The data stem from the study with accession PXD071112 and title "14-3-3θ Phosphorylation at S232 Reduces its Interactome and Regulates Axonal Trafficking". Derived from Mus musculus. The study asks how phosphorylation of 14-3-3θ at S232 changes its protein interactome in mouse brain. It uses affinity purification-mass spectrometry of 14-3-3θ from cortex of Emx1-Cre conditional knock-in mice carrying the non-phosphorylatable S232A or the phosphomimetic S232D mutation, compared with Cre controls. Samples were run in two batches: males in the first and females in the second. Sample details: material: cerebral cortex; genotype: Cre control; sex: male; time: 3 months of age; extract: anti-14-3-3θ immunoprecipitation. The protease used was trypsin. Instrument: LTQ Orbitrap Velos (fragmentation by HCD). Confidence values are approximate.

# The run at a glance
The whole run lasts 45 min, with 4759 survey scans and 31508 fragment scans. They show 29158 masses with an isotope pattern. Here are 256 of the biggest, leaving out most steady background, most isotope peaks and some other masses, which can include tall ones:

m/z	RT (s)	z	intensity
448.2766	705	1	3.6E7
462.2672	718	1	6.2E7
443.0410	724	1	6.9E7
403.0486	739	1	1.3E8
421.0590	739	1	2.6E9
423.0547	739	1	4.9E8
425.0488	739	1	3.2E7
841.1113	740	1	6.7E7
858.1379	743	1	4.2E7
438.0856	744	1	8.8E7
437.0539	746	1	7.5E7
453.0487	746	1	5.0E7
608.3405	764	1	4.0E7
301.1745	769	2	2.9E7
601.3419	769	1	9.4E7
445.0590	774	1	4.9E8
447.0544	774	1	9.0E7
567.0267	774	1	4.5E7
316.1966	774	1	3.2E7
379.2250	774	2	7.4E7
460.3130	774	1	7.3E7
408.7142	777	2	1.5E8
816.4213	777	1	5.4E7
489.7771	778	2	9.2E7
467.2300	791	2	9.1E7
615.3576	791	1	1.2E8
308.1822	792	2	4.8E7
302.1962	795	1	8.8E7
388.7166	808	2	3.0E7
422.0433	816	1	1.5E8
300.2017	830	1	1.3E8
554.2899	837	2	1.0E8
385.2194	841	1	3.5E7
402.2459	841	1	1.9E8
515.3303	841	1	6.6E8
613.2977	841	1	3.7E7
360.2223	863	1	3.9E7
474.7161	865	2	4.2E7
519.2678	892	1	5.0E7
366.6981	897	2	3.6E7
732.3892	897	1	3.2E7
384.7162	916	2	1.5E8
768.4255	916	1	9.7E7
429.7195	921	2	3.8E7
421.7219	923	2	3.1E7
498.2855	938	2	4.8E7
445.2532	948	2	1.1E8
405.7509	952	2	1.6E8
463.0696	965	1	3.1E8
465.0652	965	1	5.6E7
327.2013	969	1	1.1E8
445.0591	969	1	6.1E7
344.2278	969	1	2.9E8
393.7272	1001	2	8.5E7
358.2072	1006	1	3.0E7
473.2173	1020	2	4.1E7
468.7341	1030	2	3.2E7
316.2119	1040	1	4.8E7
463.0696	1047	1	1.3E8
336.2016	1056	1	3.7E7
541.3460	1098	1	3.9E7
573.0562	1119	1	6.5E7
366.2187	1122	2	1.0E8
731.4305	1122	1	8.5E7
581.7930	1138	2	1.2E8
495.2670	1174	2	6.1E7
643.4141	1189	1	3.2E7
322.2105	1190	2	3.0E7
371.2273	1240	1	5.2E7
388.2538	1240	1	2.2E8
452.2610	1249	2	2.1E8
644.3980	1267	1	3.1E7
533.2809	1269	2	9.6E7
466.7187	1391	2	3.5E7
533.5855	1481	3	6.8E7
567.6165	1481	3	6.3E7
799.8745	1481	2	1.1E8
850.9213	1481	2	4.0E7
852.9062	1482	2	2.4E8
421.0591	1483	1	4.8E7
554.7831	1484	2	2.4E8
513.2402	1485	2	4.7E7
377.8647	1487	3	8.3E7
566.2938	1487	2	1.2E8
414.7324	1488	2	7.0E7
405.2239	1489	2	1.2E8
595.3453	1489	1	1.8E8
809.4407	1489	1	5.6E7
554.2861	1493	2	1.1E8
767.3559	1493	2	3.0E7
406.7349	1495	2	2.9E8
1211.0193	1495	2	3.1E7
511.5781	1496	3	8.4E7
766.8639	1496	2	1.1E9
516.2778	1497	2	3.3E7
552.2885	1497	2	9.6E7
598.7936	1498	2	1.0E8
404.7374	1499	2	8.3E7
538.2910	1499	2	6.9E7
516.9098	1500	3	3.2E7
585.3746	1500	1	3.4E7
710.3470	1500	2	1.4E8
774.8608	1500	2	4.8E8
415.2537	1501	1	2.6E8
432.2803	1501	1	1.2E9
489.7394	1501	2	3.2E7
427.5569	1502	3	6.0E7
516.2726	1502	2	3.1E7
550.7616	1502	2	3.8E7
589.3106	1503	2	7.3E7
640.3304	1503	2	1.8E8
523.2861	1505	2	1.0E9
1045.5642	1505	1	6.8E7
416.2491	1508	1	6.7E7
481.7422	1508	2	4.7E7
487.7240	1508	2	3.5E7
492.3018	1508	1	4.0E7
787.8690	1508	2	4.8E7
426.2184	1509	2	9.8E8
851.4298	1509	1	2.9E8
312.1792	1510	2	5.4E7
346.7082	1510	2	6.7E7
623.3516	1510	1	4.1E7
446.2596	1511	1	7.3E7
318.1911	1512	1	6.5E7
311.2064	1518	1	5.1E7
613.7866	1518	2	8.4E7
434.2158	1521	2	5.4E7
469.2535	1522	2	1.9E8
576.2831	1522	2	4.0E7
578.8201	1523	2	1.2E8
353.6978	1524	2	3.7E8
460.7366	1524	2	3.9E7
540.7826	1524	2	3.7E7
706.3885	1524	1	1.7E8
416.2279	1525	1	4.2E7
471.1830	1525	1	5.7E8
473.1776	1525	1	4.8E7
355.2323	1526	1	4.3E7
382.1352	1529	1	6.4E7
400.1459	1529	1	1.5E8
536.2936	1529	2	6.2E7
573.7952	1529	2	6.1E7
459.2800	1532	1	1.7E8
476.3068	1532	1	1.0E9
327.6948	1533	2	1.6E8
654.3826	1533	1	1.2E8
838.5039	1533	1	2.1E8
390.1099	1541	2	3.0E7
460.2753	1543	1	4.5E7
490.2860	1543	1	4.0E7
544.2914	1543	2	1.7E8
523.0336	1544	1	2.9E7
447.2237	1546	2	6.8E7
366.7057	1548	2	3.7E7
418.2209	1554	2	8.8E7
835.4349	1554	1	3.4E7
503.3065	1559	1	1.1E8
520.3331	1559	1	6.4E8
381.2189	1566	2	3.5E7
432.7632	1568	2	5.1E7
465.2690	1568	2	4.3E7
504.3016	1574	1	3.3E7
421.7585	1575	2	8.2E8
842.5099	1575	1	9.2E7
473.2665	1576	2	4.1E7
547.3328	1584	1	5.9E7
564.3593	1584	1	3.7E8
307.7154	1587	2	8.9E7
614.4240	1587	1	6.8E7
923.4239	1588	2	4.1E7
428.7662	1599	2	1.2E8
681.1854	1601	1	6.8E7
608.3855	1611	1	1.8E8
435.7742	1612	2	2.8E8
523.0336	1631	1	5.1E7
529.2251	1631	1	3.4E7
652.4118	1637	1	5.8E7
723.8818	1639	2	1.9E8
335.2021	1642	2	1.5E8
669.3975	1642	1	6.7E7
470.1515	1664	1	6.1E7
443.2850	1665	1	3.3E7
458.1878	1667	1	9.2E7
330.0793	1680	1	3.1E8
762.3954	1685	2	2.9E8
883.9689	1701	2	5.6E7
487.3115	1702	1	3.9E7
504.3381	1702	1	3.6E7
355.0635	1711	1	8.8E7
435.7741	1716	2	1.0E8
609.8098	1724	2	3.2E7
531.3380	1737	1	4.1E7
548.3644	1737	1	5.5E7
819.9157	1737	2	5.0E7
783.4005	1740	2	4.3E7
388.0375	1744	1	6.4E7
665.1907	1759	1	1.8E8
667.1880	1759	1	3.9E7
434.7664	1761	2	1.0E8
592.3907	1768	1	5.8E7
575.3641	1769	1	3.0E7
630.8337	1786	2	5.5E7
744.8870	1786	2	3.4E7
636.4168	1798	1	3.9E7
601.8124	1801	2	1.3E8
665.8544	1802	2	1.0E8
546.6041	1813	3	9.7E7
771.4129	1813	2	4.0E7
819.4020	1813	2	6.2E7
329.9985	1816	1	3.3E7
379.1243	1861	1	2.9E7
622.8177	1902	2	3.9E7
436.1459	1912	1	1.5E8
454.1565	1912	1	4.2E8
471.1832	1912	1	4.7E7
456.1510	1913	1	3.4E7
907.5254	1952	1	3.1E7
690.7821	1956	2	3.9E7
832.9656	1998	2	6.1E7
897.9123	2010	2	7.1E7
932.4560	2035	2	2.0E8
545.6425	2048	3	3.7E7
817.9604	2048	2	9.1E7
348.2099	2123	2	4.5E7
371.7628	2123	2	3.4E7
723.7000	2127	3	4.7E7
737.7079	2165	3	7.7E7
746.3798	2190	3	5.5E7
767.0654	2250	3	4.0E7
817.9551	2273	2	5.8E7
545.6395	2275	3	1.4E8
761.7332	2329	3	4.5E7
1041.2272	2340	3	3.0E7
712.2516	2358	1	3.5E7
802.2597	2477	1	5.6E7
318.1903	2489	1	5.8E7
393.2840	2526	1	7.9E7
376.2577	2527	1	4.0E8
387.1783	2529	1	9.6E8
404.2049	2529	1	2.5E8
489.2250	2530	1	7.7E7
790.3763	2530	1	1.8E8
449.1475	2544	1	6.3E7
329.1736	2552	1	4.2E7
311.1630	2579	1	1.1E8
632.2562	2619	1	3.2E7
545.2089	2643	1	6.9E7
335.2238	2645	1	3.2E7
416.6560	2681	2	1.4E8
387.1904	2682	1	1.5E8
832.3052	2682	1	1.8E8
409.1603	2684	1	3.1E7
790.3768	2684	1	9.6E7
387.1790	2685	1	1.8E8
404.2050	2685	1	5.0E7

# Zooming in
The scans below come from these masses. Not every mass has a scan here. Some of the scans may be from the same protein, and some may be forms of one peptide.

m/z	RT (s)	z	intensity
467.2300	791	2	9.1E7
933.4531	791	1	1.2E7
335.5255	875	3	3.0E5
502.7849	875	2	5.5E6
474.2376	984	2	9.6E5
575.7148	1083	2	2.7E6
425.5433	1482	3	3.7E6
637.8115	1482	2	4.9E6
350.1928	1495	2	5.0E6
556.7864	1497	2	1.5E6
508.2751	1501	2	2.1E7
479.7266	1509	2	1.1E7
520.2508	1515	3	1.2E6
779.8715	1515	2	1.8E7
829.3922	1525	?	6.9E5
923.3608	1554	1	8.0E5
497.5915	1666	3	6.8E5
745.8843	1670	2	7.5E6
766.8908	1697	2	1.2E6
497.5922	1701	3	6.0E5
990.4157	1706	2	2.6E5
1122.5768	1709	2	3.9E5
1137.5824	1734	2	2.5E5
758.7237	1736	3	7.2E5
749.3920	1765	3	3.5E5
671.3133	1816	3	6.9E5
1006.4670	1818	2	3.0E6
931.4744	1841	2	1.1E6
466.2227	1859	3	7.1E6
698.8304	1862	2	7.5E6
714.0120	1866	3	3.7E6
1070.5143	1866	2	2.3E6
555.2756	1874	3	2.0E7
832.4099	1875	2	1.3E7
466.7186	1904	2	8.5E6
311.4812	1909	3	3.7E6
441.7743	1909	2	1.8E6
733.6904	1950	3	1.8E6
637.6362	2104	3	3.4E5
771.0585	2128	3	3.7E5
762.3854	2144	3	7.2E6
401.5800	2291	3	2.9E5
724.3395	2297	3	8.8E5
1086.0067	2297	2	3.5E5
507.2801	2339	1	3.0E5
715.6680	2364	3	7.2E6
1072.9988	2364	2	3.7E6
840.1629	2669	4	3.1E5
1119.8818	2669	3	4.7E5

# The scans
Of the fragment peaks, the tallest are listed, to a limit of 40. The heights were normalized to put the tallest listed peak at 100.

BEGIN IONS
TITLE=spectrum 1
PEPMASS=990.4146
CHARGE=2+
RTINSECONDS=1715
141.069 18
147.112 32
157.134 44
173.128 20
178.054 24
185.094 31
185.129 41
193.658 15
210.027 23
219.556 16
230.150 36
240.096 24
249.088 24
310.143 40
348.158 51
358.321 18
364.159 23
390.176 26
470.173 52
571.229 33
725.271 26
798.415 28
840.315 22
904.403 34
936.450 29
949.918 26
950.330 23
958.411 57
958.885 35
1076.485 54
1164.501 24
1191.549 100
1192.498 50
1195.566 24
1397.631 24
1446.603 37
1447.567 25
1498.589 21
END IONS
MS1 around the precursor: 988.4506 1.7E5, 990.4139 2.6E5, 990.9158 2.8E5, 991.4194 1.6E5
ID: LAEQAERYDDM[Oxidation]ATC[Carbamidomethyl]M[Dioxidation]K
Confidence: very likely
Matched peaks: 1191.549: b10, 958.411: prec-CH4SO++, 1076.485: b9, 470.173: y3, 157.134: a2, 185.129: b2, 310.143: y2, 571.229: y4, 147.112: y1, 798.415: b7, 725.271: y11-H2O++

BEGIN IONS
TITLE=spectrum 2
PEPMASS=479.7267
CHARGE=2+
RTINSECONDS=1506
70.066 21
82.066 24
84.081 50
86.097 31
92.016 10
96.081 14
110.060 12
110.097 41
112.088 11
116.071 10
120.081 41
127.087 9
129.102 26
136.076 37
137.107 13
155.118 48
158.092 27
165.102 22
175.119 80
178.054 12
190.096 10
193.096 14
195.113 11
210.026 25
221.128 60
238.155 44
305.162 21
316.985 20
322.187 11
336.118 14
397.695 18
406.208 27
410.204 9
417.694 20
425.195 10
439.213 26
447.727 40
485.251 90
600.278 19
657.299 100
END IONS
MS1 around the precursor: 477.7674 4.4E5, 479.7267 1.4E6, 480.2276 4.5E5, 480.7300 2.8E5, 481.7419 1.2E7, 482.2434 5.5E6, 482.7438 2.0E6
ID: [Acetyl]-MKGDYFR
Confidence: very likely
Matched peaks: 657.299: y5, 485.251: y3, 175.119: y1, 84.081: immonium K-NH3, 120.081: immonium F, 136.076: immonium Y, 158.092: y1-NH3, 305.162: y2-NH3, 600.278: y4, 336.118: int(GDY), 322.187: y2, 112.088: immonium R-NH3

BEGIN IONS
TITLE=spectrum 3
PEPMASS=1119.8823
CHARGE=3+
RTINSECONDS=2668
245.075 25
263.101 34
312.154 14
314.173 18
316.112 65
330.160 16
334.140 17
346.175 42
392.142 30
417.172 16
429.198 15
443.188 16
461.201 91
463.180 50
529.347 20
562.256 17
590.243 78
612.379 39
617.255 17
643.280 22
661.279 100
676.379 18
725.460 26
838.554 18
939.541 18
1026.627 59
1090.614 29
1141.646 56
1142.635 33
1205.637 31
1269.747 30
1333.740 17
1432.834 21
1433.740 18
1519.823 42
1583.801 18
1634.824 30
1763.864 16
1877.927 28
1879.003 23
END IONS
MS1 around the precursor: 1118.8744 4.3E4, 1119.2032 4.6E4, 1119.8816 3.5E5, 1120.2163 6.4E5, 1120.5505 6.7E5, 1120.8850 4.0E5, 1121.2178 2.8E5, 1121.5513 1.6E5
ID: [Delta:H(2)C(2)]-TAFDEAIAELDTLNEDSYKDSTLIM[Oxidation]QLLR
Confidence: toss-up
Matched peaks: 661.279: b6, 461.201: b4, 590.243: b5, 316.112: int(DEA), 1026.627: y9-CH4SO, 1141.646: y10-CH4SO, 463.180: int(AFDE), 346.175: b3, 612.379: y5-CH4SO, 1205.637: y10, 392.142: int(FDE), 1269.747: y11-CH4SO, 1090.614: y9, 725.460: y6-CH4SO, 643.280: b6-H2O, 529.347: y4, 676.379: y5, 1333.740: y11, 334.140: int(AFD), 443.188: b4-H2O, 429.198: int(DEAI)

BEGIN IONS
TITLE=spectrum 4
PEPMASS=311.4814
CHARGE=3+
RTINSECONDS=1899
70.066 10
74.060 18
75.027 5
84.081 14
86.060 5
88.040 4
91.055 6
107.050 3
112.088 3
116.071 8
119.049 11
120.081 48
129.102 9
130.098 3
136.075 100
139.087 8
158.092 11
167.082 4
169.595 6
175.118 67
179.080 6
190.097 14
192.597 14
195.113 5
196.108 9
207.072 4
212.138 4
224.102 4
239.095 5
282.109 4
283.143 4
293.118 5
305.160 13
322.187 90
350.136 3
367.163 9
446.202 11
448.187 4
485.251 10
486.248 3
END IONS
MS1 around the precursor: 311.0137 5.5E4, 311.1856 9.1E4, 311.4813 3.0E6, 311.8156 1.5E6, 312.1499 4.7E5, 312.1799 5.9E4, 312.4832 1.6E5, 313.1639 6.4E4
Relative to scan 2, this peptide measures about 26.02 Da lighter. Shared peaks include that scan's y1, y2 and y3.
ID: M[Oxidation]KGDYFR
Confidence: very likely
Matched peaks: 136.075: immonium Y, 322.187: y2, 175.118: y1, 120.081: immonium F, 84.081: immonium K-NH3, 305.160: a3, 158.092: y1-NH3, 485.251: y3, 212.138: b2-CH4SO, 448.187: b4, 167.082: b3++, 88.040: immonium D, 112.088: immonium R-NH3

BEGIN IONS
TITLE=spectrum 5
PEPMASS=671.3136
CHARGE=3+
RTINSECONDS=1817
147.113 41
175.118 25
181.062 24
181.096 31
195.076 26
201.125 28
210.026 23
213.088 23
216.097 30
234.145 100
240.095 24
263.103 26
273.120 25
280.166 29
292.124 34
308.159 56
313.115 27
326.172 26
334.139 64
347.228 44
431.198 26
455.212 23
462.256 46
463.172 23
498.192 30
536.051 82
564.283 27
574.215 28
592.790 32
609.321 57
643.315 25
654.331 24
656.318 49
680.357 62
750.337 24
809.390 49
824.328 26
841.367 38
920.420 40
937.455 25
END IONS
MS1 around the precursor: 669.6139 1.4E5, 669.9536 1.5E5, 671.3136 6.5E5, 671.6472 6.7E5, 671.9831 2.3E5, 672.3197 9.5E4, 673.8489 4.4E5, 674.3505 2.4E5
ID: [Gln->pyro-Glu]-QTIENSQGAYQEAFDISK
Confidence: near certain
Matched peaks: 234.145: y2, 334.139: int(AFD), 680.357: y6, 609.321: y5, 308.159: b3-H2O, 809.390: y7, 462.256: y4, 347.228: y3, 147.113: y1, 920.420: y8-NH3, 841.367: b8, 216.097: int(SQ), 201.125: int(IS), 263.103: int(FD), 326.172: b3, 824.328: b8-NH3, 195.076: b2-H2O, 273.120: int(SQG), 937.455: y8, 213.088: b2, 455.212: b4

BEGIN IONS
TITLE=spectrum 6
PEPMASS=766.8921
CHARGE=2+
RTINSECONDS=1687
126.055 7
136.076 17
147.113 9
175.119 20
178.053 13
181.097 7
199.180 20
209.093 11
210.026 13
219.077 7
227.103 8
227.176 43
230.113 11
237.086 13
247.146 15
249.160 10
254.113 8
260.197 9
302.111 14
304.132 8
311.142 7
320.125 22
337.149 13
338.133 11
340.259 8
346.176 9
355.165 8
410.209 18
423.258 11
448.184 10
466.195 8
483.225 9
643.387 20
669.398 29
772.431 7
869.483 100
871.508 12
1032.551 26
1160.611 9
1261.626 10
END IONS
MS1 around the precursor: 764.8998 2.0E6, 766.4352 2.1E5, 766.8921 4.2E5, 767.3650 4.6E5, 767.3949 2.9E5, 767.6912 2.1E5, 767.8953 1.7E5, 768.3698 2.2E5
ID: [Acetyl]-QTTQYPEANALVR
Confidence: likely
Matched peaks: 869.483: y8, 1032.551: y9, 175.119: y1, 643.387: y6, 136.076: immonium Y, 1160.611: y10, 483.225: b4-H2O, 254.113: b2-H2O, 355.165: b3-H2O, 772.431: y7

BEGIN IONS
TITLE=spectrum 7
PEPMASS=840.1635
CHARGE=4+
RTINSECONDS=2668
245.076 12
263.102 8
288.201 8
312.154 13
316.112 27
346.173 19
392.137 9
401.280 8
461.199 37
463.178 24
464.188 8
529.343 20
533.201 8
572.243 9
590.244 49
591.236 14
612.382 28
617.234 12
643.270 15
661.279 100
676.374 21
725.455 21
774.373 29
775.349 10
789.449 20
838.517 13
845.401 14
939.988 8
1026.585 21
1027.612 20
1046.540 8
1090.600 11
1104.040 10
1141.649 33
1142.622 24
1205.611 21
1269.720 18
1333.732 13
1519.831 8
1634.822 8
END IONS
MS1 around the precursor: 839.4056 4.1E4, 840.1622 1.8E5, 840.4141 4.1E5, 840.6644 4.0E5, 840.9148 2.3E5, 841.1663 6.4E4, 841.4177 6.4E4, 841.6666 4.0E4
ID: [Delta:H(2)C(2)]-TAFDEAIAELDTLNEDSYKDSTLIM[Oxidation]QLLR
Confidence: toss-up
Matched peaks: 661.279: b6, 590.244: b5, 461.199: b4, 1141.649: y10-CH4SO, 774.373: b7, 612.382: y5-CH4SO, 316.112: int(DEA), 463.178: int(AFDE), 676.374: y5, 529.343: y4, 789.449: y6, 346.173: b3, 643.270: b6-H2O, 845.401: b8, 1333.732: y11, 245.076: int(DE), 1090.600: y9, 572.243: b5-H2O, 401.280: y3, 288.201: y2, 263.102: int(FD), 1519.831: y13-CH4SO

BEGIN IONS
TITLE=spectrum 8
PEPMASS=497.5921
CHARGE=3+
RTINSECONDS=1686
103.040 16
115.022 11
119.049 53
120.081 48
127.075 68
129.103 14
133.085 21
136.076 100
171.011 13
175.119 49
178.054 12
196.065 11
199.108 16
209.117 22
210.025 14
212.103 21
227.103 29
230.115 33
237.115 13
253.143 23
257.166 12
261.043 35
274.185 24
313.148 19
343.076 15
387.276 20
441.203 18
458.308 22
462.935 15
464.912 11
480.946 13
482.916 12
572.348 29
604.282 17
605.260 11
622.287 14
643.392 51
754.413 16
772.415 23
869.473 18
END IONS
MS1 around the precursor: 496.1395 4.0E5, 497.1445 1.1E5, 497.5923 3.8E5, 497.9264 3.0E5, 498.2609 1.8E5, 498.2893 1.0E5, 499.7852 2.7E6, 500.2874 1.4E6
ID: QTTQYPEANALVR
Confidence: near certain
Matched peaks: 136.076: immonium Y, 643.392: y6, 175.119: y1, 230.115: b2, 572.348: y5, 227.103: int(PE), 274.185: y2, 458.308: y4, 212.103: b2-H2O, 387.276: y3, 313.148: b3-H2O, 441.203: b4-H2O, 869.473: y8, 604.282: b5-H2O, 754.413: y7-H2O, 199.108: int(PE-CO), 622.287: b5, 257.166: y2-NH3, 605.260: b5-NH3

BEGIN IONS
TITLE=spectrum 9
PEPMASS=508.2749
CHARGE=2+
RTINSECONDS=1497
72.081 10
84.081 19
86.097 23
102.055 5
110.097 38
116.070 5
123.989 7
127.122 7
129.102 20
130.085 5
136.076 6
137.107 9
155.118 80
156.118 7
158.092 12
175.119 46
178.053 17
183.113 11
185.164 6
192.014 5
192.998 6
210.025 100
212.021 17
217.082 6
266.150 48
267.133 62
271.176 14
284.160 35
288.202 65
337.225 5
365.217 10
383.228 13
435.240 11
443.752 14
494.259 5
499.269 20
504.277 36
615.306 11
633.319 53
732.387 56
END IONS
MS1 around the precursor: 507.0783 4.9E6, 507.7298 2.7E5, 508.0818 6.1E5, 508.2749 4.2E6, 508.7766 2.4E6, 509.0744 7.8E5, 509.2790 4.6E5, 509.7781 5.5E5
ID: [Delta:H(2)C(2)]-EKVESELR
Confidence: very likely
Matched peaks: 288.202: y2, 267.133: b2-NH3, 732.387: y6, 633.319: y5, 266.150: b2-H2O, 175.119: y1, 504.277: y4, 284.160: b2, 86.097: immonium L/I, 499.269: prec-H2O++, 84.081: immonium K-NH3, 271.176: y2-NH3, 383.228: b3, 158.092: y1-NH3, 615.306: y5-H2O, 365.217: b3-H2O, 72.081: immonium V, 217.082: int(ES), 102.055: immonium E, 494.259: b4-H2O

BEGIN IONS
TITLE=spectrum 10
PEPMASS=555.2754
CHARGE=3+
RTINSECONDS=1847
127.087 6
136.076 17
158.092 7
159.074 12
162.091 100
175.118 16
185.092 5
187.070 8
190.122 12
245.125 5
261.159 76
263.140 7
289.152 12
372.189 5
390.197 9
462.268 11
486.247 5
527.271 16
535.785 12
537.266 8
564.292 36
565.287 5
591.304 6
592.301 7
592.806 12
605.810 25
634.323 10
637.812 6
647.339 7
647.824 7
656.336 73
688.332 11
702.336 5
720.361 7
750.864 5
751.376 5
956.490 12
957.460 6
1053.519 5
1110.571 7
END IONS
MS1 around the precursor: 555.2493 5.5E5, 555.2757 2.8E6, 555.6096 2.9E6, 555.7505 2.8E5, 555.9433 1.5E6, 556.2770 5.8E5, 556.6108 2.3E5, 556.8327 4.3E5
ID: [Delta:H(2)C(2)]-VYTM[Oxidation]GPPREELSSR
Confidence: very likely
Matched peaks: 261.159: a2, 656.336: y12-CH4SO++, 564.292: y10++, 605.810: y11-CH4SO++, 136.076: immonium Y, 175.118: y1, 527.271: y9-NH3++, 289.152: b2, 535.785: y9++, 956.490: y8-NH3, 688.332: y12++, 462.268: y4, 390.197: b3, 537.266: b9++, 1110.571: y10-NH3, 720.361: y6, 158.092: y1-NH3, 591.304: y5, 637.812: y11++, 245.125: y2-NH3, 702.336: y6-H2O, 372.189: b3-H2O, 1053.519: y9-NH3

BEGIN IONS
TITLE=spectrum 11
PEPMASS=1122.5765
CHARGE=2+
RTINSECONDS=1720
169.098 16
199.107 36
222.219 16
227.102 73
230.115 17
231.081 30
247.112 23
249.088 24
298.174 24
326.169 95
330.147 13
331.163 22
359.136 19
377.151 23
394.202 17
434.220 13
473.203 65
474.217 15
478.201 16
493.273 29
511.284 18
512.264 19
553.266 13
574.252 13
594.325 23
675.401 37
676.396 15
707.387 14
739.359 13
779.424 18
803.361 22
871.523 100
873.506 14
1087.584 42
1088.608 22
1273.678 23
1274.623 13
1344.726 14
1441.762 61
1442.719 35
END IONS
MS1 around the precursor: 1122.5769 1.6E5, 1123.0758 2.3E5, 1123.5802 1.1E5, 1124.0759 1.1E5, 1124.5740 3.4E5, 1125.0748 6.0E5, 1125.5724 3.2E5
ID: [Formyl]-DVVMTQTPASVSEPVGGTVTIK
Confidence: long shot
Matched peaks: 871.523: y9, 326.169: int(EPV), 473.203: b4, 1441.762: y15, 1087.584: y11, 675.401: y7, 1273.678: y13, 803.361: b7, 511.284: int(PVGGTV), 1344.726: y14, 574.252: b5

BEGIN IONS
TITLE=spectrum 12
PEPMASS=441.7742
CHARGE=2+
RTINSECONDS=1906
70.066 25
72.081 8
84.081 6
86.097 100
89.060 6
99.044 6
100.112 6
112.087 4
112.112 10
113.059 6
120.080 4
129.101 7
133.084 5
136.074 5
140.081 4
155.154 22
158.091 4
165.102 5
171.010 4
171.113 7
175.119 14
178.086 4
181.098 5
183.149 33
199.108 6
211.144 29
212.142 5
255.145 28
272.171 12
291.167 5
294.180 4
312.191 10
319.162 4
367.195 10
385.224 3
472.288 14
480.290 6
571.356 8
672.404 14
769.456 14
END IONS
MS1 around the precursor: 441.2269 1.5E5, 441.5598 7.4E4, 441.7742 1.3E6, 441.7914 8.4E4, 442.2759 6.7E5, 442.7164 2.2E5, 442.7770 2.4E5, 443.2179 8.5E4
ID: no reliable match

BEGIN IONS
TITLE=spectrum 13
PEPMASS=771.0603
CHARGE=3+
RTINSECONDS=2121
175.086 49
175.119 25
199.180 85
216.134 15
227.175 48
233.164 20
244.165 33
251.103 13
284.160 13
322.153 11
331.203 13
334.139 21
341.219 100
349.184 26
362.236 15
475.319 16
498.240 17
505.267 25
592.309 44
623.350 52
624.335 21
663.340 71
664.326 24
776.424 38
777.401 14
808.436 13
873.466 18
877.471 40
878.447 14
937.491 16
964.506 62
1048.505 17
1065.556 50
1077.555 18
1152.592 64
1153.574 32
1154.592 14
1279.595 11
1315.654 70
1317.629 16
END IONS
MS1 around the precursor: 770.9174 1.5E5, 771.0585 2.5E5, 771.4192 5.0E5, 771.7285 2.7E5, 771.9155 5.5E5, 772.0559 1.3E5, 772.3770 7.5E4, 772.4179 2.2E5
ID: no reliable match

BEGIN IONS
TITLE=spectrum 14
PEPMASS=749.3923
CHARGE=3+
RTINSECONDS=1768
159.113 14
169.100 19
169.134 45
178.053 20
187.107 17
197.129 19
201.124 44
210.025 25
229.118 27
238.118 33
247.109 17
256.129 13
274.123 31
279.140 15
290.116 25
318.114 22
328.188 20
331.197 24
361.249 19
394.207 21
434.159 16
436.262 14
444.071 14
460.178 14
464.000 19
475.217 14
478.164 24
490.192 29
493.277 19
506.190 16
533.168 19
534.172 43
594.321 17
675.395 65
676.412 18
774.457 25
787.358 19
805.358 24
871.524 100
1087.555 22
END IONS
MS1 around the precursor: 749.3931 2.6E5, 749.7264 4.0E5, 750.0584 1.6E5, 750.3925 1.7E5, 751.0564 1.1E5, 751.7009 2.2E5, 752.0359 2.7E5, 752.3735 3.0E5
ID: no peptide assigned

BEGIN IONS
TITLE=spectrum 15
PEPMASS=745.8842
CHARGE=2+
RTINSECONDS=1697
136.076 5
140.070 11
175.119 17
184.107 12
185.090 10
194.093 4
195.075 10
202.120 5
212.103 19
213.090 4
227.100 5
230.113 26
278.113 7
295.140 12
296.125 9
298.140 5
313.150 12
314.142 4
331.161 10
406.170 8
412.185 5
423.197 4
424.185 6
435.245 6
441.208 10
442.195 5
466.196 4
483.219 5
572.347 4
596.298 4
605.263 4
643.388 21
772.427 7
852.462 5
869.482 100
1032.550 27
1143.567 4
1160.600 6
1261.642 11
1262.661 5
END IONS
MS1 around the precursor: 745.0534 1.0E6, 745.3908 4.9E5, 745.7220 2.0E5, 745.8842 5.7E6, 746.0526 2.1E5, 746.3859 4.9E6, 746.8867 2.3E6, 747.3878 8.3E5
The same neutral mass as scan 8, at another charge and at about the same time. Shared peaks include that scan's b2, y1, y5, y6 and y8.
ID: QTTQYPEANALVR
Confidence: near certain
Matched peaks: 869.482: y8, 1032.550: y9, 230.113: b2, 643.388: y6, 212.103: b2-H2O, 175.119: y1, 313.150: b3-H2O, 1261.642: y11, 331.161: b3, 441.208: b4-H2O, 772.427: y7, 1160.600: y10, 435.245: y8++, 442.195: b4-NH3, 136.076: immonium Y, 483.219: int(PEANA), 852.462: y8-NH3, 227.100: int(PE), 298.140: int(PEA), 412.185: int(PEAN), 202.120: a2, 213.090: b2-NH3, 572.347: y5, 1143.567: y10-NH3, 605.263: b5-NH3

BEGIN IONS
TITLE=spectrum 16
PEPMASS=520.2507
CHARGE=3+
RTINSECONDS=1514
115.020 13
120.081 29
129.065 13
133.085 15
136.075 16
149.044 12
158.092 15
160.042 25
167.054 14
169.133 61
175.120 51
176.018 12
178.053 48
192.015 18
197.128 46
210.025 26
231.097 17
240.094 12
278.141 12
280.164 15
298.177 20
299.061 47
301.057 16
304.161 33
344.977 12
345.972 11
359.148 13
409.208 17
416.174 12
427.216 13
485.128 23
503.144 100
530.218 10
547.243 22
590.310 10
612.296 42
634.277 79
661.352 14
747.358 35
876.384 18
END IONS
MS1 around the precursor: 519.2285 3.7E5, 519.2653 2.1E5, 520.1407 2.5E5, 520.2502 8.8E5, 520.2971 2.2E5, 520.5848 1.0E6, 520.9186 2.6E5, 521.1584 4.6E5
ID: [Delta:H(2)C(2)]-AVTEQGAELSNEER
Confidence: very likely
Matched peaks: 634.277: y5, 169.133: a2, 175.120: y1, 197.128: b2, 612.296: b6, 747.358: y6, 304.161: y2, 547.243: y4, 298.177: b3, 409.208: b4-H2O, 231.097: int(TE), 280.164: b3-H2O, 158.092: y1-NH3, 129.065: int(GA), 427.216: b4, 416.174: y3-NH3, 530.218: y4-NH3

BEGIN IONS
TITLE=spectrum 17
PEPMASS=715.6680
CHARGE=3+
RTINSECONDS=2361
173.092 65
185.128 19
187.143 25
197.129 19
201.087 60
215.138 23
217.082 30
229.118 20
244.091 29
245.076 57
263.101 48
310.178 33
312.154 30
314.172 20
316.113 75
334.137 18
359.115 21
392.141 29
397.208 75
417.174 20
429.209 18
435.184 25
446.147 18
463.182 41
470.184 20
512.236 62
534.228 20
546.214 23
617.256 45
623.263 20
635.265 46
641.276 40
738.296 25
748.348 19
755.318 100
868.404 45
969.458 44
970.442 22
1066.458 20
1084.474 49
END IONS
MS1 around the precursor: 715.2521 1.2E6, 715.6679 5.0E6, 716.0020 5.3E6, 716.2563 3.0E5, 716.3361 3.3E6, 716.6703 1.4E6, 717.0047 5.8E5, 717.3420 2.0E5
ID: TAFDEAIAELDTLNEDSYK
Confidence: near certain
Matched peaks: 755.318: y6, 316.113: int(DEA), 397.208: y3, 173.092: b2, 512.236: y4, 201.087: int(EA), 245.076: int(DE), 1084.474: y9, 263.101: int(FD), 635.265: b6, 617.256: b6-H2O, 868.404: y7, 969.458: y8, 463.182: int(AFDE), 641.276: y5, 310.178: y2, 217.082: int(DT), 244.091: int(NE), 392.141: int(FDE), 187.143: int(TL-CO), 435.184: b4, 738.296: y6-NH3, 546.214: b5-H2O, 215.138: int(TL), 417.174: b4-H2O, 1066.458: y9-H2O, 314.172: int(EAI), 229.118: int(LD), 534.228: y9-NH3++, 623.263: y5-H2O, 197.129: int(TL-H2O), 185.128: int(AI), 748.348: b7, 334.137: int(AFD)

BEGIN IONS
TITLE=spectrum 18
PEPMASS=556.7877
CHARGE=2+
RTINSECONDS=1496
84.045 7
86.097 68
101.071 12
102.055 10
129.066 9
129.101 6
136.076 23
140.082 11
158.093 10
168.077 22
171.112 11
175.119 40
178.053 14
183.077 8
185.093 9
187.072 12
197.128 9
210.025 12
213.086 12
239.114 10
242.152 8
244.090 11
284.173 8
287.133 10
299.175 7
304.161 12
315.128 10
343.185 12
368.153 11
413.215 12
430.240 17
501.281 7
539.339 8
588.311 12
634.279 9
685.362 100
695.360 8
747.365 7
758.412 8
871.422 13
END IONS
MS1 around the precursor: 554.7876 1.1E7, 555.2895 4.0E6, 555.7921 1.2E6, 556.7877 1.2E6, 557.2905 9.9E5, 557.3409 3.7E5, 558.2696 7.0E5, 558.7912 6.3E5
ID: GALGEPSAPSAR
Confidence: near certain
Matched peaks: 685.362: y7, 86.097: immonium L/I, 175.119: y1, 430.240: y4, 871.422: y9, 343.185: y7++, 101.071: a2, 588.311: y6, 413.215: y4-NH3, 187.072: int(GE), 171.112: int(LG), 158.093: y1-NH3, 102.055: immonium E, 185.093: int(PS), 129.066: b2, 242.152: b3, 84.045: immonium E-H2O, 501.281: y5, 299.175: b4

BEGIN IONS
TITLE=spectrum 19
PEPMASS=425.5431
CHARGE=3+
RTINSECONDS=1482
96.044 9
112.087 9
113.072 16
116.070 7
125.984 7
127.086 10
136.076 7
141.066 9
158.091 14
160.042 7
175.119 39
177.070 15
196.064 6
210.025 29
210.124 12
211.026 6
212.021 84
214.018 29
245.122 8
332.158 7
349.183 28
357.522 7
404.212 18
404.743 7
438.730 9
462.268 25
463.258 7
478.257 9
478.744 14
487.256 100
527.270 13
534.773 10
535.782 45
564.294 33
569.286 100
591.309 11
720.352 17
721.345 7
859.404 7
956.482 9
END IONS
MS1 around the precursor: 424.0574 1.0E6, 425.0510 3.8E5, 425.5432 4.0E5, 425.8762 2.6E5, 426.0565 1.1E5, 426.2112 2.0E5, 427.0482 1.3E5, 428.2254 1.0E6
Relative to scan 10, this peptide measures about 389.20 Da lighter. Recurring here: scan 10's y1, y4, y5, y6, y9++ and y10++.
ID: M[Oxidation]GPPREELSSR
Confidence: near certain
Matched peaks: 487.256: y8++, 535.782: y9++, 175.119: y1, 564.294: y10++, 349.183: y3, 462.268: y4, 404.212: prec-CH4SO+++, 720.352: y6, 177.070: a2, 478.744: y8-NH3++, 158.091: y1-NH3, 527.270: y9-NH3++, 591.309: y5, 112.087: immonium R-NH3, 438.730: y7++, 956.482: y8-NH3, 141.066: b2-CH4SO, 245.122: y2-NH3, 332.158: y3-NH3, 357.522: y9+++

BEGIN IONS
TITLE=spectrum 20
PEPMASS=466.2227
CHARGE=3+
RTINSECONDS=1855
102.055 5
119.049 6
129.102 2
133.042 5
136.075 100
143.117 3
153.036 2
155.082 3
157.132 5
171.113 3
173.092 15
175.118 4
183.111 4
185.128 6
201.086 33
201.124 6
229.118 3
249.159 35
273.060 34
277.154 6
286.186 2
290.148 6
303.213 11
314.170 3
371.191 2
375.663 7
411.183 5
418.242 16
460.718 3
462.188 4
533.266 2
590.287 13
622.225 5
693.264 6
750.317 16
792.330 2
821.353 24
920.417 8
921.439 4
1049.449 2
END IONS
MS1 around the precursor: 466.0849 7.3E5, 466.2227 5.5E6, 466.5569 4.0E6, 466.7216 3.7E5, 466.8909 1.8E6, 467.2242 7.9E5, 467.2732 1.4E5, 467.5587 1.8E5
ID: YLAEVAC[Carbamidomethyl]GDDRK
Confidence: near certain
Matched peaks: 136.075: immonium Y, 249.159: a2, 201.086: int(AE), 821.353: y7, 750.317: y6, 418.242: y3, 173.092: int(AE-CO), 590.287: y5, 303.213: y2, 920.417: y8, 375.663: y6++, 277.154: b2, 185.128: int(LA), 201.124: int(EV-CO), 133.042: immonium C(cam), 411.183: y7++, 157.132: int(LA-CO), 102.055: immonium E, 314.170: int(LAE), 171.113: int(VA), 143.117: int(VA-CO), 460.718: y8++, 229.118: int(EV), 533.266: y4, 129.102: y1-H2O, 371.191: int(AEVA), 286.186: y2-NH3

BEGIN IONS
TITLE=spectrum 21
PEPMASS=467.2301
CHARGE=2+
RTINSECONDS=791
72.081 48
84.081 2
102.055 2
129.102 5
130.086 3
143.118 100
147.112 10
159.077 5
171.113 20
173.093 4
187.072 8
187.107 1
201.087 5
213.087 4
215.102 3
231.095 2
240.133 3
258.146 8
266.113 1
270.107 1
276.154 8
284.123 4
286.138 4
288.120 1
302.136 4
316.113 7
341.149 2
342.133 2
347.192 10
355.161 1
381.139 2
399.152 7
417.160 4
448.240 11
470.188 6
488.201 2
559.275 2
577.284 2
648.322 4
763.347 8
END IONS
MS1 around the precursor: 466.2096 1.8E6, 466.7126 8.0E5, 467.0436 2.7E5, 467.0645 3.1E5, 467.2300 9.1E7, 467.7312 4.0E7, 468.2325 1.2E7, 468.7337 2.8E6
ID: AVDAETAEK
Confidence: near certain
Matched peaks: 143.118: a2, 72.081: immonium V, 171.113: b2, 448.240: y4, 347.192: y3, 147.112: y1, 187.072: int(DA), 258.146: a3, 763.347: y7, 276.154: y2, 316.113: int(DAE), 159.077: int(DA-CO), 129.102: y1-H2O, 201.087: int(AE), 302.136: int(AET), 417.160: int(DAET), 173.093: int(TA), 284.123: int(AET-H2O), 648.322: y6, 286.138: b3, 215.102: int(VD), 130.086: y1-NH3, 577.284: y5, 102.055: immonium E, 84.081: immonium K-NH3, 559.275: y5-H2O, 187.107: int(VD-CO)

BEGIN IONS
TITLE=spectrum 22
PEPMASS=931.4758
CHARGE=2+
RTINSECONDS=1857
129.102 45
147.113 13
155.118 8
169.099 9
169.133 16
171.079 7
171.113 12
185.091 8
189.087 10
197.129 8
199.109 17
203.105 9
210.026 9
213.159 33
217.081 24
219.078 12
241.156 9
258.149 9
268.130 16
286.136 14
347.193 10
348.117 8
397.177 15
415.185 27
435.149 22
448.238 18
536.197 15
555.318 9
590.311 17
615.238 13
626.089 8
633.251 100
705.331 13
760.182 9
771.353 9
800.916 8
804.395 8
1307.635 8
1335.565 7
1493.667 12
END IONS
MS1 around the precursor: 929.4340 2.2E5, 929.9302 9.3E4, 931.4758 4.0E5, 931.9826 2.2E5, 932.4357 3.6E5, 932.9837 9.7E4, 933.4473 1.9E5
ID: [Delta:H(2)C(2)]-TLKGETTTEAVDAATAEK
Confidence: likely
Matched peaks: 129.102: y1-H2O, 213.159: a2, 415.185: int(EAVD), 448.238: y4, 590.311: y6, 147.113: y1, 705.331: y7, 1493.667: y15, 347.193: y3, 555.318: b5, 258.149: y2-H2O, 241.156: b2, 804.395: y8, 1307.635: y13

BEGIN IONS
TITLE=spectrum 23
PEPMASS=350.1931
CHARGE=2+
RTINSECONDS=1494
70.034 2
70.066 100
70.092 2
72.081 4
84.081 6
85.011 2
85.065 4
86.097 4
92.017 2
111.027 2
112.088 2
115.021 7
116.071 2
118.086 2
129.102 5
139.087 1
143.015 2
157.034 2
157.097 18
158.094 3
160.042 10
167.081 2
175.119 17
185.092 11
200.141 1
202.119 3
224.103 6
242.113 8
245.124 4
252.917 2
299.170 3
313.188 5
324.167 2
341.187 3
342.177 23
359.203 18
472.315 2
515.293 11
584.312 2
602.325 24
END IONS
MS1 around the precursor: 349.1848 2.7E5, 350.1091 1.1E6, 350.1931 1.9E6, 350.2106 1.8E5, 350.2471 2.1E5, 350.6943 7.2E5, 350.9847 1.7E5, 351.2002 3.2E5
ID: SGPVPSR
Confidence: long shot
Not ruled out: SPGVPSR (long shot)
Matched peaks, assuming the first: 70.066: immonium P, 342.177: y3-NH3, 359.203: y3, 157.097: int(PS-CO), 175.119: y1, 185.092: int(PS), 242.113: b3, 224.103: b3-H2O, 313.188: a4, 72.081: immonium V, 245.124: y2-NH3, 158.094: y1-NH3, 341.187: b4, 167.081: int(PS-H2O), 112.088: immonium R-NH3

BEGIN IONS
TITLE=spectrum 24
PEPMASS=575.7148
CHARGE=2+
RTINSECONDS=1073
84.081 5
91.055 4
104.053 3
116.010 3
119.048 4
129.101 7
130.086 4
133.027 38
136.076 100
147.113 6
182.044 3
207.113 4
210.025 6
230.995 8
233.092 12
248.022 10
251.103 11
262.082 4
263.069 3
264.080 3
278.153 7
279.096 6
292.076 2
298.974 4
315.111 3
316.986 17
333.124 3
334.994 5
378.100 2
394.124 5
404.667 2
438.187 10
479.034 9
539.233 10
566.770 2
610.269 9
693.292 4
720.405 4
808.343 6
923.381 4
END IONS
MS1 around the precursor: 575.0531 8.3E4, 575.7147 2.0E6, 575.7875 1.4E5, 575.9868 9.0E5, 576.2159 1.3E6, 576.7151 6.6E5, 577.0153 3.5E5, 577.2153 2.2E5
ID: YDDM[Oxidation]ATC[Carbamidomethyl]MK
Confidence: near certain
Matched peaks: 136.076: immonium Y, 251.103: a2, 539.233: y4, 438.187: y3, 610.269: y5, 278.153: y2, 129.101: y1-H2O, 279.096: b2, 147.113: y1, 84.081: immonium K-NH3, 394.124: b3, 130.086: y1-NH3, 263.069: int(DM[Oxidation]), 315.111: int(ATC[Carbamidomethyl]-H2O), 333.124: int(ATC[Carbamidomethyl]), 104.053: immonium M, 378.100: int(DDM[Oxidation]), 292.076: int(C[Carbamidomethyl]M)

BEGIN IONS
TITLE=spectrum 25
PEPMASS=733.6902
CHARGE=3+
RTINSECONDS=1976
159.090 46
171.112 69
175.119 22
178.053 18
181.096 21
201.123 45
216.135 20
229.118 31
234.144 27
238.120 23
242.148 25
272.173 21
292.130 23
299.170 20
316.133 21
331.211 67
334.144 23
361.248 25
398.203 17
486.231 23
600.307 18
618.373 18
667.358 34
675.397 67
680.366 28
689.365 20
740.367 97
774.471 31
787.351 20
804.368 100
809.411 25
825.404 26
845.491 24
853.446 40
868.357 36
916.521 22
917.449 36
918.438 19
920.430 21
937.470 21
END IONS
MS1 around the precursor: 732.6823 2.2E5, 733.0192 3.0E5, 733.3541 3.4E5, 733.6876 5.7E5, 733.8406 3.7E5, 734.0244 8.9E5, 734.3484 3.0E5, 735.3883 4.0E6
ID: [Acetyl]-KQTIENSQGAYQEAFDISK
Confidence: toss-up
Matched peaks: 171.112: b1, 680.366: y6, 234.144: y2, 825.404: b7-H2O, 809.411: y7, 292.130: int(GAY), 920.430: y8-NH3, 937.470: y8, 299.170: b2, 787.351: b14-NH3++, 216.135: y2-H2O

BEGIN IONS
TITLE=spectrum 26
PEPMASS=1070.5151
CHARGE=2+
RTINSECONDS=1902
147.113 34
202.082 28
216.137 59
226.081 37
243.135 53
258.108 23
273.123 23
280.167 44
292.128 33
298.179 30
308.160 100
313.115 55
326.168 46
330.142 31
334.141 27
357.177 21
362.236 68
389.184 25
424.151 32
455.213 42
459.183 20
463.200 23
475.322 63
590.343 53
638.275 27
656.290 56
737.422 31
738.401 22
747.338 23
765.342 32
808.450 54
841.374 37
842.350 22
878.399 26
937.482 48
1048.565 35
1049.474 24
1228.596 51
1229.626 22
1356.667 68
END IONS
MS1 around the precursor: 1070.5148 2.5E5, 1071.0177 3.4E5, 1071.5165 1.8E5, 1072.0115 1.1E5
Against scan 5, the neutral mass is about 128.10 Da heavier. The peaks in common include scan 5's b3, b4, b8 and y1. Shifted by that mass: that scan's y2 to 362.236 (y3 here), y3 to 475.322 (y4 here), y4 to 590.343 (y5 here), y5 to 737.422 (y6 here), y6 to 808.450 (y7 here).
ID: [Gln->pyro-Glu]-QTIENSQGAYQEAFDISKK
Confidence: near certain
Matched peaks: 308.160: b3-H2O, 1356.667: y12, 362.236: y3, 475.322: y4, 656.290: b6, 808.450: y7, 590.343: y5, 1228.596: y10, 937.482: y8, 326.168: b3, 455.213: b4, 841.374: b8, 147.113: y1, 292.128: int(YQ), 737.422: y6, 298.179: a3, 202.082: int(NS), 638.275: b6-H2O, 258.108: int(QE), 459.183: int(ENSQ)

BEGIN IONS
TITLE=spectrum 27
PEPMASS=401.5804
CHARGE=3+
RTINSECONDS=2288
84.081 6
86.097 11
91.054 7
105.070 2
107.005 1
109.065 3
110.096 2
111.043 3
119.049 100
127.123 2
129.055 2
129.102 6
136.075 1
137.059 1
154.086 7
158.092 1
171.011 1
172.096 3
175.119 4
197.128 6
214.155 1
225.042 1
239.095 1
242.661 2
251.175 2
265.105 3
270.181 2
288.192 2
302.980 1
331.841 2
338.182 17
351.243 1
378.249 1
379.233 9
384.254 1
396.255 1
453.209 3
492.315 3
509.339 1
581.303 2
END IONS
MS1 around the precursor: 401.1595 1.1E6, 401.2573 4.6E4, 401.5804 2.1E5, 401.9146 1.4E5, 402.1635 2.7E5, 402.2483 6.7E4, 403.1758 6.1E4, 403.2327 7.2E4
ID: [Delta:H(2)C(2)]-KLQLIKDYR
Confidence: toss-up
Matched peaks: 338.182: y2, 86.097: immonium L/I, 379.233: b3-NH3, 84.081: immonium K-NH3, 175.119: y1, 453.209: y3, 492.315: b4-NH3, 581.303: y4, 127.123: a1, 251.175: b2-NH3, 378.249: b3-H2O, 158.092: y1-NH3, 396.255: b3, 509.339: b4, 136.075: immonium Y

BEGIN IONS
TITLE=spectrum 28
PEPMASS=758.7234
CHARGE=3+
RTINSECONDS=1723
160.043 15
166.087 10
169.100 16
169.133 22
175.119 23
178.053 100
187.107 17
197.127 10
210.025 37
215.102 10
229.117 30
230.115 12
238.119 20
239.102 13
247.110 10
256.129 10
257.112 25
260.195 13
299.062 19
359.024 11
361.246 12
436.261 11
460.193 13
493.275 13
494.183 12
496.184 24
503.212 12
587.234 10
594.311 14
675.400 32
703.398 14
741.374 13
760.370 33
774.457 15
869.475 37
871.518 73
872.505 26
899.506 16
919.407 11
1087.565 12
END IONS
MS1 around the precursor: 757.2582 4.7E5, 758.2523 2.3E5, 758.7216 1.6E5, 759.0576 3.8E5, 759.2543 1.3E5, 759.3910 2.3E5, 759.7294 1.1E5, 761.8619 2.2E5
ID: [Acetyl]-DVVM[Oxidation]TQTPASVSEPVGGTVTIK
Confidence: very likely
Matched peaks: 871.518: y9, 675.400: y7, 229.117: a2, 257.112: b2, 238.119: int(PAS-H2O), 774.457: y8, 260.195: y2, 239.102: b2-H2O, 361.246: y3, 503.212: b4, 436.261: y9++, 256.129: int(PAS)

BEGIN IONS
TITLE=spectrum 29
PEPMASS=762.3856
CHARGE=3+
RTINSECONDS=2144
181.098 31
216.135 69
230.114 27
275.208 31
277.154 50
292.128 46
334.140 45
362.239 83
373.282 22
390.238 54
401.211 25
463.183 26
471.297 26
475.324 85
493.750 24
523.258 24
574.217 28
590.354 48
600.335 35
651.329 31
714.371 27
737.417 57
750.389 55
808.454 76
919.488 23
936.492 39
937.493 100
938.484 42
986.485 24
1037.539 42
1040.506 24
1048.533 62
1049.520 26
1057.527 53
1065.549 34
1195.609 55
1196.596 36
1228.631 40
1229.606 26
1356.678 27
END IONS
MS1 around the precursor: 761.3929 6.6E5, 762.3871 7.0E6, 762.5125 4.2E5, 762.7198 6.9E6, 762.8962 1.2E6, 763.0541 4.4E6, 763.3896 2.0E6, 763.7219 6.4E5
Compared with scan 26, this peptide measures about 145.12 Da heavier. Shared peaks include scan 26's y3, y4, y5, y6, y7, y8 and y12. Shifted by that mass: that scan's b3 to 471.297 (b4 here), b4 to 600.335 (b5 here), b8 to 986.485 (b9 here).
ID: KQTIENSQGAYQEAFDISKK
Confidence: near certain
Matched peaks: 937.493: y8, 475.324: y4, 362.239: y3, 808.454: y7, 216.135: int(SK), 1048.533: y9-NH3, 737.417: y6, 1057.527: b10, 590.354: y5, 292.128: int(YQ), 334.140: int(AFD), 1228.631: y10, 600.335: b5, 1065.549: y9, 275.208: y2, 1356.678: y12, 714.371: b6, 230.114: int(QT), 471.297: b4, 463.183: int(EAFD), 401.211: b7++, 986.485: b9, 1040.506: b10-NH3, 493.750: b9++, 919.488: y8-H2O
Likely interfering peptide: VTQGTTSVVQSFNR (2+, m/z 762.39): 750.389: y6, 936.492: y8, 1037.539: y9, 1195.609: y11

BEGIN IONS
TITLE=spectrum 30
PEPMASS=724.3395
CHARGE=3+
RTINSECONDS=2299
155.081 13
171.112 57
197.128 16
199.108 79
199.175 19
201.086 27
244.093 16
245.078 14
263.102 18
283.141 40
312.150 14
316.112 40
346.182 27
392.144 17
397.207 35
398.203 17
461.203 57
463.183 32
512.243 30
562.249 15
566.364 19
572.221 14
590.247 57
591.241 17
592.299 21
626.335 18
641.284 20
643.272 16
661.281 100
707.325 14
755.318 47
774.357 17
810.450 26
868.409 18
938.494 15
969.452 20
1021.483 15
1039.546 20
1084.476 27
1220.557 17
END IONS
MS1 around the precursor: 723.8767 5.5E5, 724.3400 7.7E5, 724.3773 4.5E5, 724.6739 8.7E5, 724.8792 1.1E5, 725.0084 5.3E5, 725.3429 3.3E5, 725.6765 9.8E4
Compared with scan 17, the neutral mass is about 26.01 Da heavier. Recurring here: scan 17's y3, y4, y5, y6, y7, y8 and y9. Moved by the same mass: that scan's b2 to 199.108, b4 to 461.203, b6 to 661.281, b7 to 774.357.
ID: [Delta:H(2)C(2)]-TAFDEAIAELDTLNEDSYK
Confidence: very likely
Matched peaks: 661.281: b6, 199.108: b2, 590.247: b5, 171.112: a2, 461.203: b4, 755.318: y6, 316.112: int(DEA), 397.207: y3, 463.183: int(AFDE), 512.243: y4, 346.182: b3, 1084.476: y9, 201.086: int(EA), 641.284: y5, 969.452: y8, 868.409: y7, 263.102: int(FD), 774.357: b7, 392.144: int(FDE), 244.093: int(NE), 643.272: b6-H2O, 562.249: a5, 245.078: int(DE)

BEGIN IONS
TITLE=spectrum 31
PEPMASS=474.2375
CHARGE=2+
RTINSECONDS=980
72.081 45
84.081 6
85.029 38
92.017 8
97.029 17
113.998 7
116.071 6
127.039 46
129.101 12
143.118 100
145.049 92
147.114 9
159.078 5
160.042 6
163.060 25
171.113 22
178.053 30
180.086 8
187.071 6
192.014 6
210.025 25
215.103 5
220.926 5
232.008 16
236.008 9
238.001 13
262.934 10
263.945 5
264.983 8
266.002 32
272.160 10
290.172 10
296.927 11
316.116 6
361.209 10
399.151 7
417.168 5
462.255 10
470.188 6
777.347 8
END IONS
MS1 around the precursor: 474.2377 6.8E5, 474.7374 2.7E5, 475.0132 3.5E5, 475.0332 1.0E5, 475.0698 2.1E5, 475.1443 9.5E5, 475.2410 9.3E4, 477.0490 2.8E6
Against scan 21, the neutral mass is about 14.01 Da heavier. The peaks in common include that scan's b2 and y1. Shifted by that mass: that scan's y2 to 290.172, y3 to 361.209, y4 to 462.255.
ID: AVDAETAE[Methyl]K
Confidence: likely
Matched peaks: 143.118: a2, 72.081: immonium V, 171.113: b2, 129.101: y1-H2O, 361.209: y3, 272.160: y2-H2O, 462.255: y4, 290.172: y2, 147.114: y1, 316.116: int(DAE), 84.081: immonium K-NH3

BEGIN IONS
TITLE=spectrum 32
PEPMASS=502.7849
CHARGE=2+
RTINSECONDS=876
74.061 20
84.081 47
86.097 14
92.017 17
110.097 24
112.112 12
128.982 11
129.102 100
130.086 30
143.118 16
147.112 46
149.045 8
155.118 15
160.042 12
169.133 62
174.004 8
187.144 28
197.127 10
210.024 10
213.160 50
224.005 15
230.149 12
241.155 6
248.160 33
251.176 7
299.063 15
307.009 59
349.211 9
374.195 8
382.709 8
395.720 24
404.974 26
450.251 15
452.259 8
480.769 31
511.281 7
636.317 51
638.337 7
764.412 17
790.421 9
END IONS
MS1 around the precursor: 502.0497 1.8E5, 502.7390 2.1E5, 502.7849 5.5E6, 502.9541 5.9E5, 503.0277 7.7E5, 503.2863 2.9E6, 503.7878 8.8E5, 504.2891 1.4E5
ID: [Delta:H(2)C(2)]-TLKGETTTK
Confidence: very likely
Matched peaks: 129.102: y1-H2O, 636.317: y6, 213.160: a2, 84.081: immonium K-NH3, 147.112: y1, 248.160: y2, 130.086: y1-NH3, 74.061: immonium T, 764.412: y7, 450.251: y4, 86.097: immonium L/I, 230.149: y2-H2O, 349.211: y3, 382.709: y7++, 374.195: y7-NH3++, 241.155: b2

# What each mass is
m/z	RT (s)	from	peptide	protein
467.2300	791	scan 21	AVDAETAEK	spg of Streptococcus sp., a contaminant
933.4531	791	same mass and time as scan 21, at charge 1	AVDAETAEK	spg of Streptococcus sp., a contaminant
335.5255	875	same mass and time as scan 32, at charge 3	[Delta:H(2)C(2)]-TLKGETTTK	spg of Streptococcus sp., a contaminant
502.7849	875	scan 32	[Delta:H(2)C(2)]-TLKGETTTK	spg of Streptococcus sp., a contaminant
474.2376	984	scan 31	AVDAETAE[Methyl]K (uncertain)	spg of Streptococcus sp., a contaminant, if the peptide is right
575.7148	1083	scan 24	YDDM[Oxidation]ATC[Carbamidomethyl]MK	Ywhaq
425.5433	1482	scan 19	M[Oxidation]GPPREELSSR	-
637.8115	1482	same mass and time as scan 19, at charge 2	M[Oxidation]GPPREELSSR	-
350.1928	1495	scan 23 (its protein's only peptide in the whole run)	SGPVPSR (only a guess)	Csnk2a1, if the peptide is right (rests on one peptide)
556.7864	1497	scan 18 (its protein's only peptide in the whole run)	GALGEPSAPSAR	Ccsap (rests on one peptide)
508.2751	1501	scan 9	[Delta:H(2)C(2)]-EKVESELR	Ywhaq
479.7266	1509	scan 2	[Acetyl]-MKGDYFR	Ywhaq (or a close relative)
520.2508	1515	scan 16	[Delta:H(2)C(2)]-AVTEQGAELSNEER	Ywhaq
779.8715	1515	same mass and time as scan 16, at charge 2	[Delta:H(2)C(2)]-AVTEQGAELSNEER	Ywhaq
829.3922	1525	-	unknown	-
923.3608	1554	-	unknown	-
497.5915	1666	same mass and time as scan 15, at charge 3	QTTQYPEANALVR	C1qc
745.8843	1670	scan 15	QTTQYPEANALVR	C1qc
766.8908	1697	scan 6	[Acetyl]-QTTQYPEANALVR (uncertain)	C1qc, if the peptide is right
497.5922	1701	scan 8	QTTQYPEANALVR	C1qc
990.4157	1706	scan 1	LAEQAERYDDM[Oxidation]ATC[Carbamidomethyl]M[Dioxidation]K	Ywhaq
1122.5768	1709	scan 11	[Formyl]-DVVMTQTPASVSEPVGGTVTIK (only a guess)	-
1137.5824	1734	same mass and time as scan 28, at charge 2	[Acetyl]-DVVM[Oxidation]TQTPASVSEPVGGTVTIK	-
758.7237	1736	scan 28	[Acetyl]-DVVM[Oxidation]TQTPASVSEPVGGTVTIK	-
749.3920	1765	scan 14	unknown	-
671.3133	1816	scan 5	[Gln->pyro-Glu]-QTIENSQGAYQEAFDISK	Ywhaq
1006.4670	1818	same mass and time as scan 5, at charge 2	[Gln->pyro-Glu]-QTIENSQGAYQEAFDISK	Ywhaq
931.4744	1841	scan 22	[Delta:H(2)C(2)]-TLKGETTTEAVDAATAEK (uncertain)	spg of Streptococcus sp., a contaminant, if the peptide is right
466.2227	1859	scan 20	YLAEVAC[Carbamidomethyl]GDDRK	Ywhaq
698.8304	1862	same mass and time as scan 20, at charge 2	YLAEVAC[Carbamidomethyl]GDDRK	Ywhaq
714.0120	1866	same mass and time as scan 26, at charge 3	[Gln->pyro-Glu]-QTIENSQGAYQEAFDISKK	Ywhaq
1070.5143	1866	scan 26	[Gln->pyro-Glu]-QTIENSQGAYQEAFDISKK	Ywhaq
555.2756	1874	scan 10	[Delta:H(2)C(2)]-VYTM[Oxidation]GPPREELSSR	-
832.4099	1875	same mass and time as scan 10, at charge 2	[Delta:H(2)C(2)]-VYTM[Oxidation]GPPREELSSR	-
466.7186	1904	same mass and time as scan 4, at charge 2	M[Oxidation]KGDYFR	Ywhaq (or a close relative)
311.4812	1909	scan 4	M[Oxidation]KGDYFR	Ywhaq (or a close relative)
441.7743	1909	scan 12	unknown	-
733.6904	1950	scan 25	[Acetyl]-KQTIENSQGAYQEAFDISK (only a guess)	Ywhaq, if the peptide is right
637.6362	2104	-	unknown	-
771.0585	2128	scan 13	unknown	-
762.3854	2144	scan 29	KQTIENSQGAYQEAFDISKK	Ywhaq
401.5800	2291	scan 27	[Delta:H(2)C(2)]-KLQLIKDYR (only a guess)	Ywhaq, if the peptide is right
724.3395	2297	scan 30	[Delta:H(2)C(2)]-TAFDEAIAELDTLNEDSYK	Ywhaq
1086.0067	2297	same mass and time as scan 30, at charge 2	[Delta:H(2)C(2)]-TAFDEAIAELDTLNEDSYK	Ywhaq
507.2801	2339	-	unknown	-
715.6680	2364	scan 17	TAFDEAIAELDTLNEDSYK	Ywhaq
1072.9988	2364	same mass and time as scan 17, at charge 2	TAFDEAIAELDTLNEDSYK	Ywhaq
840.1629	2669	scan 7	[Delta:H(2)C(2)]-TAFDEAIAELDTLNEDSYKDSTLIM[Oxidation]QLLR (only a guess)	Ywhaq, if the peptide is right
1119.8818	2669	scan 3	[Delta:H(2)C(2)]-TAFDEAIAELDTLNEDSYKDSTLIM[Oxidation]QLLR (only a guess)	Ywhaq, if the peptide is right

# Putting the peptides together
- Scans 1, 2, 4, 5, 9, 16, 17, 20, 24, 26, 29 and 30: 10 peptides of 14-3-3 protein theta (Ywhaq, P68254). These scans cover residues 12-41, 84-91, 121-158 and 194-212 of its 245 residues. 1 of the peptides could also come from a close relative. Scans 3, 7, 25 and 27 may belong here too.
- Scans 21 and 32: 2 peptides of Immunoglobulin G-binding protein G (spg, P06654, Streptococcus sp.), a common contaminant. These scans cover residues 307-324 of its 448 residues. Scans 22 and 31 may belong here too.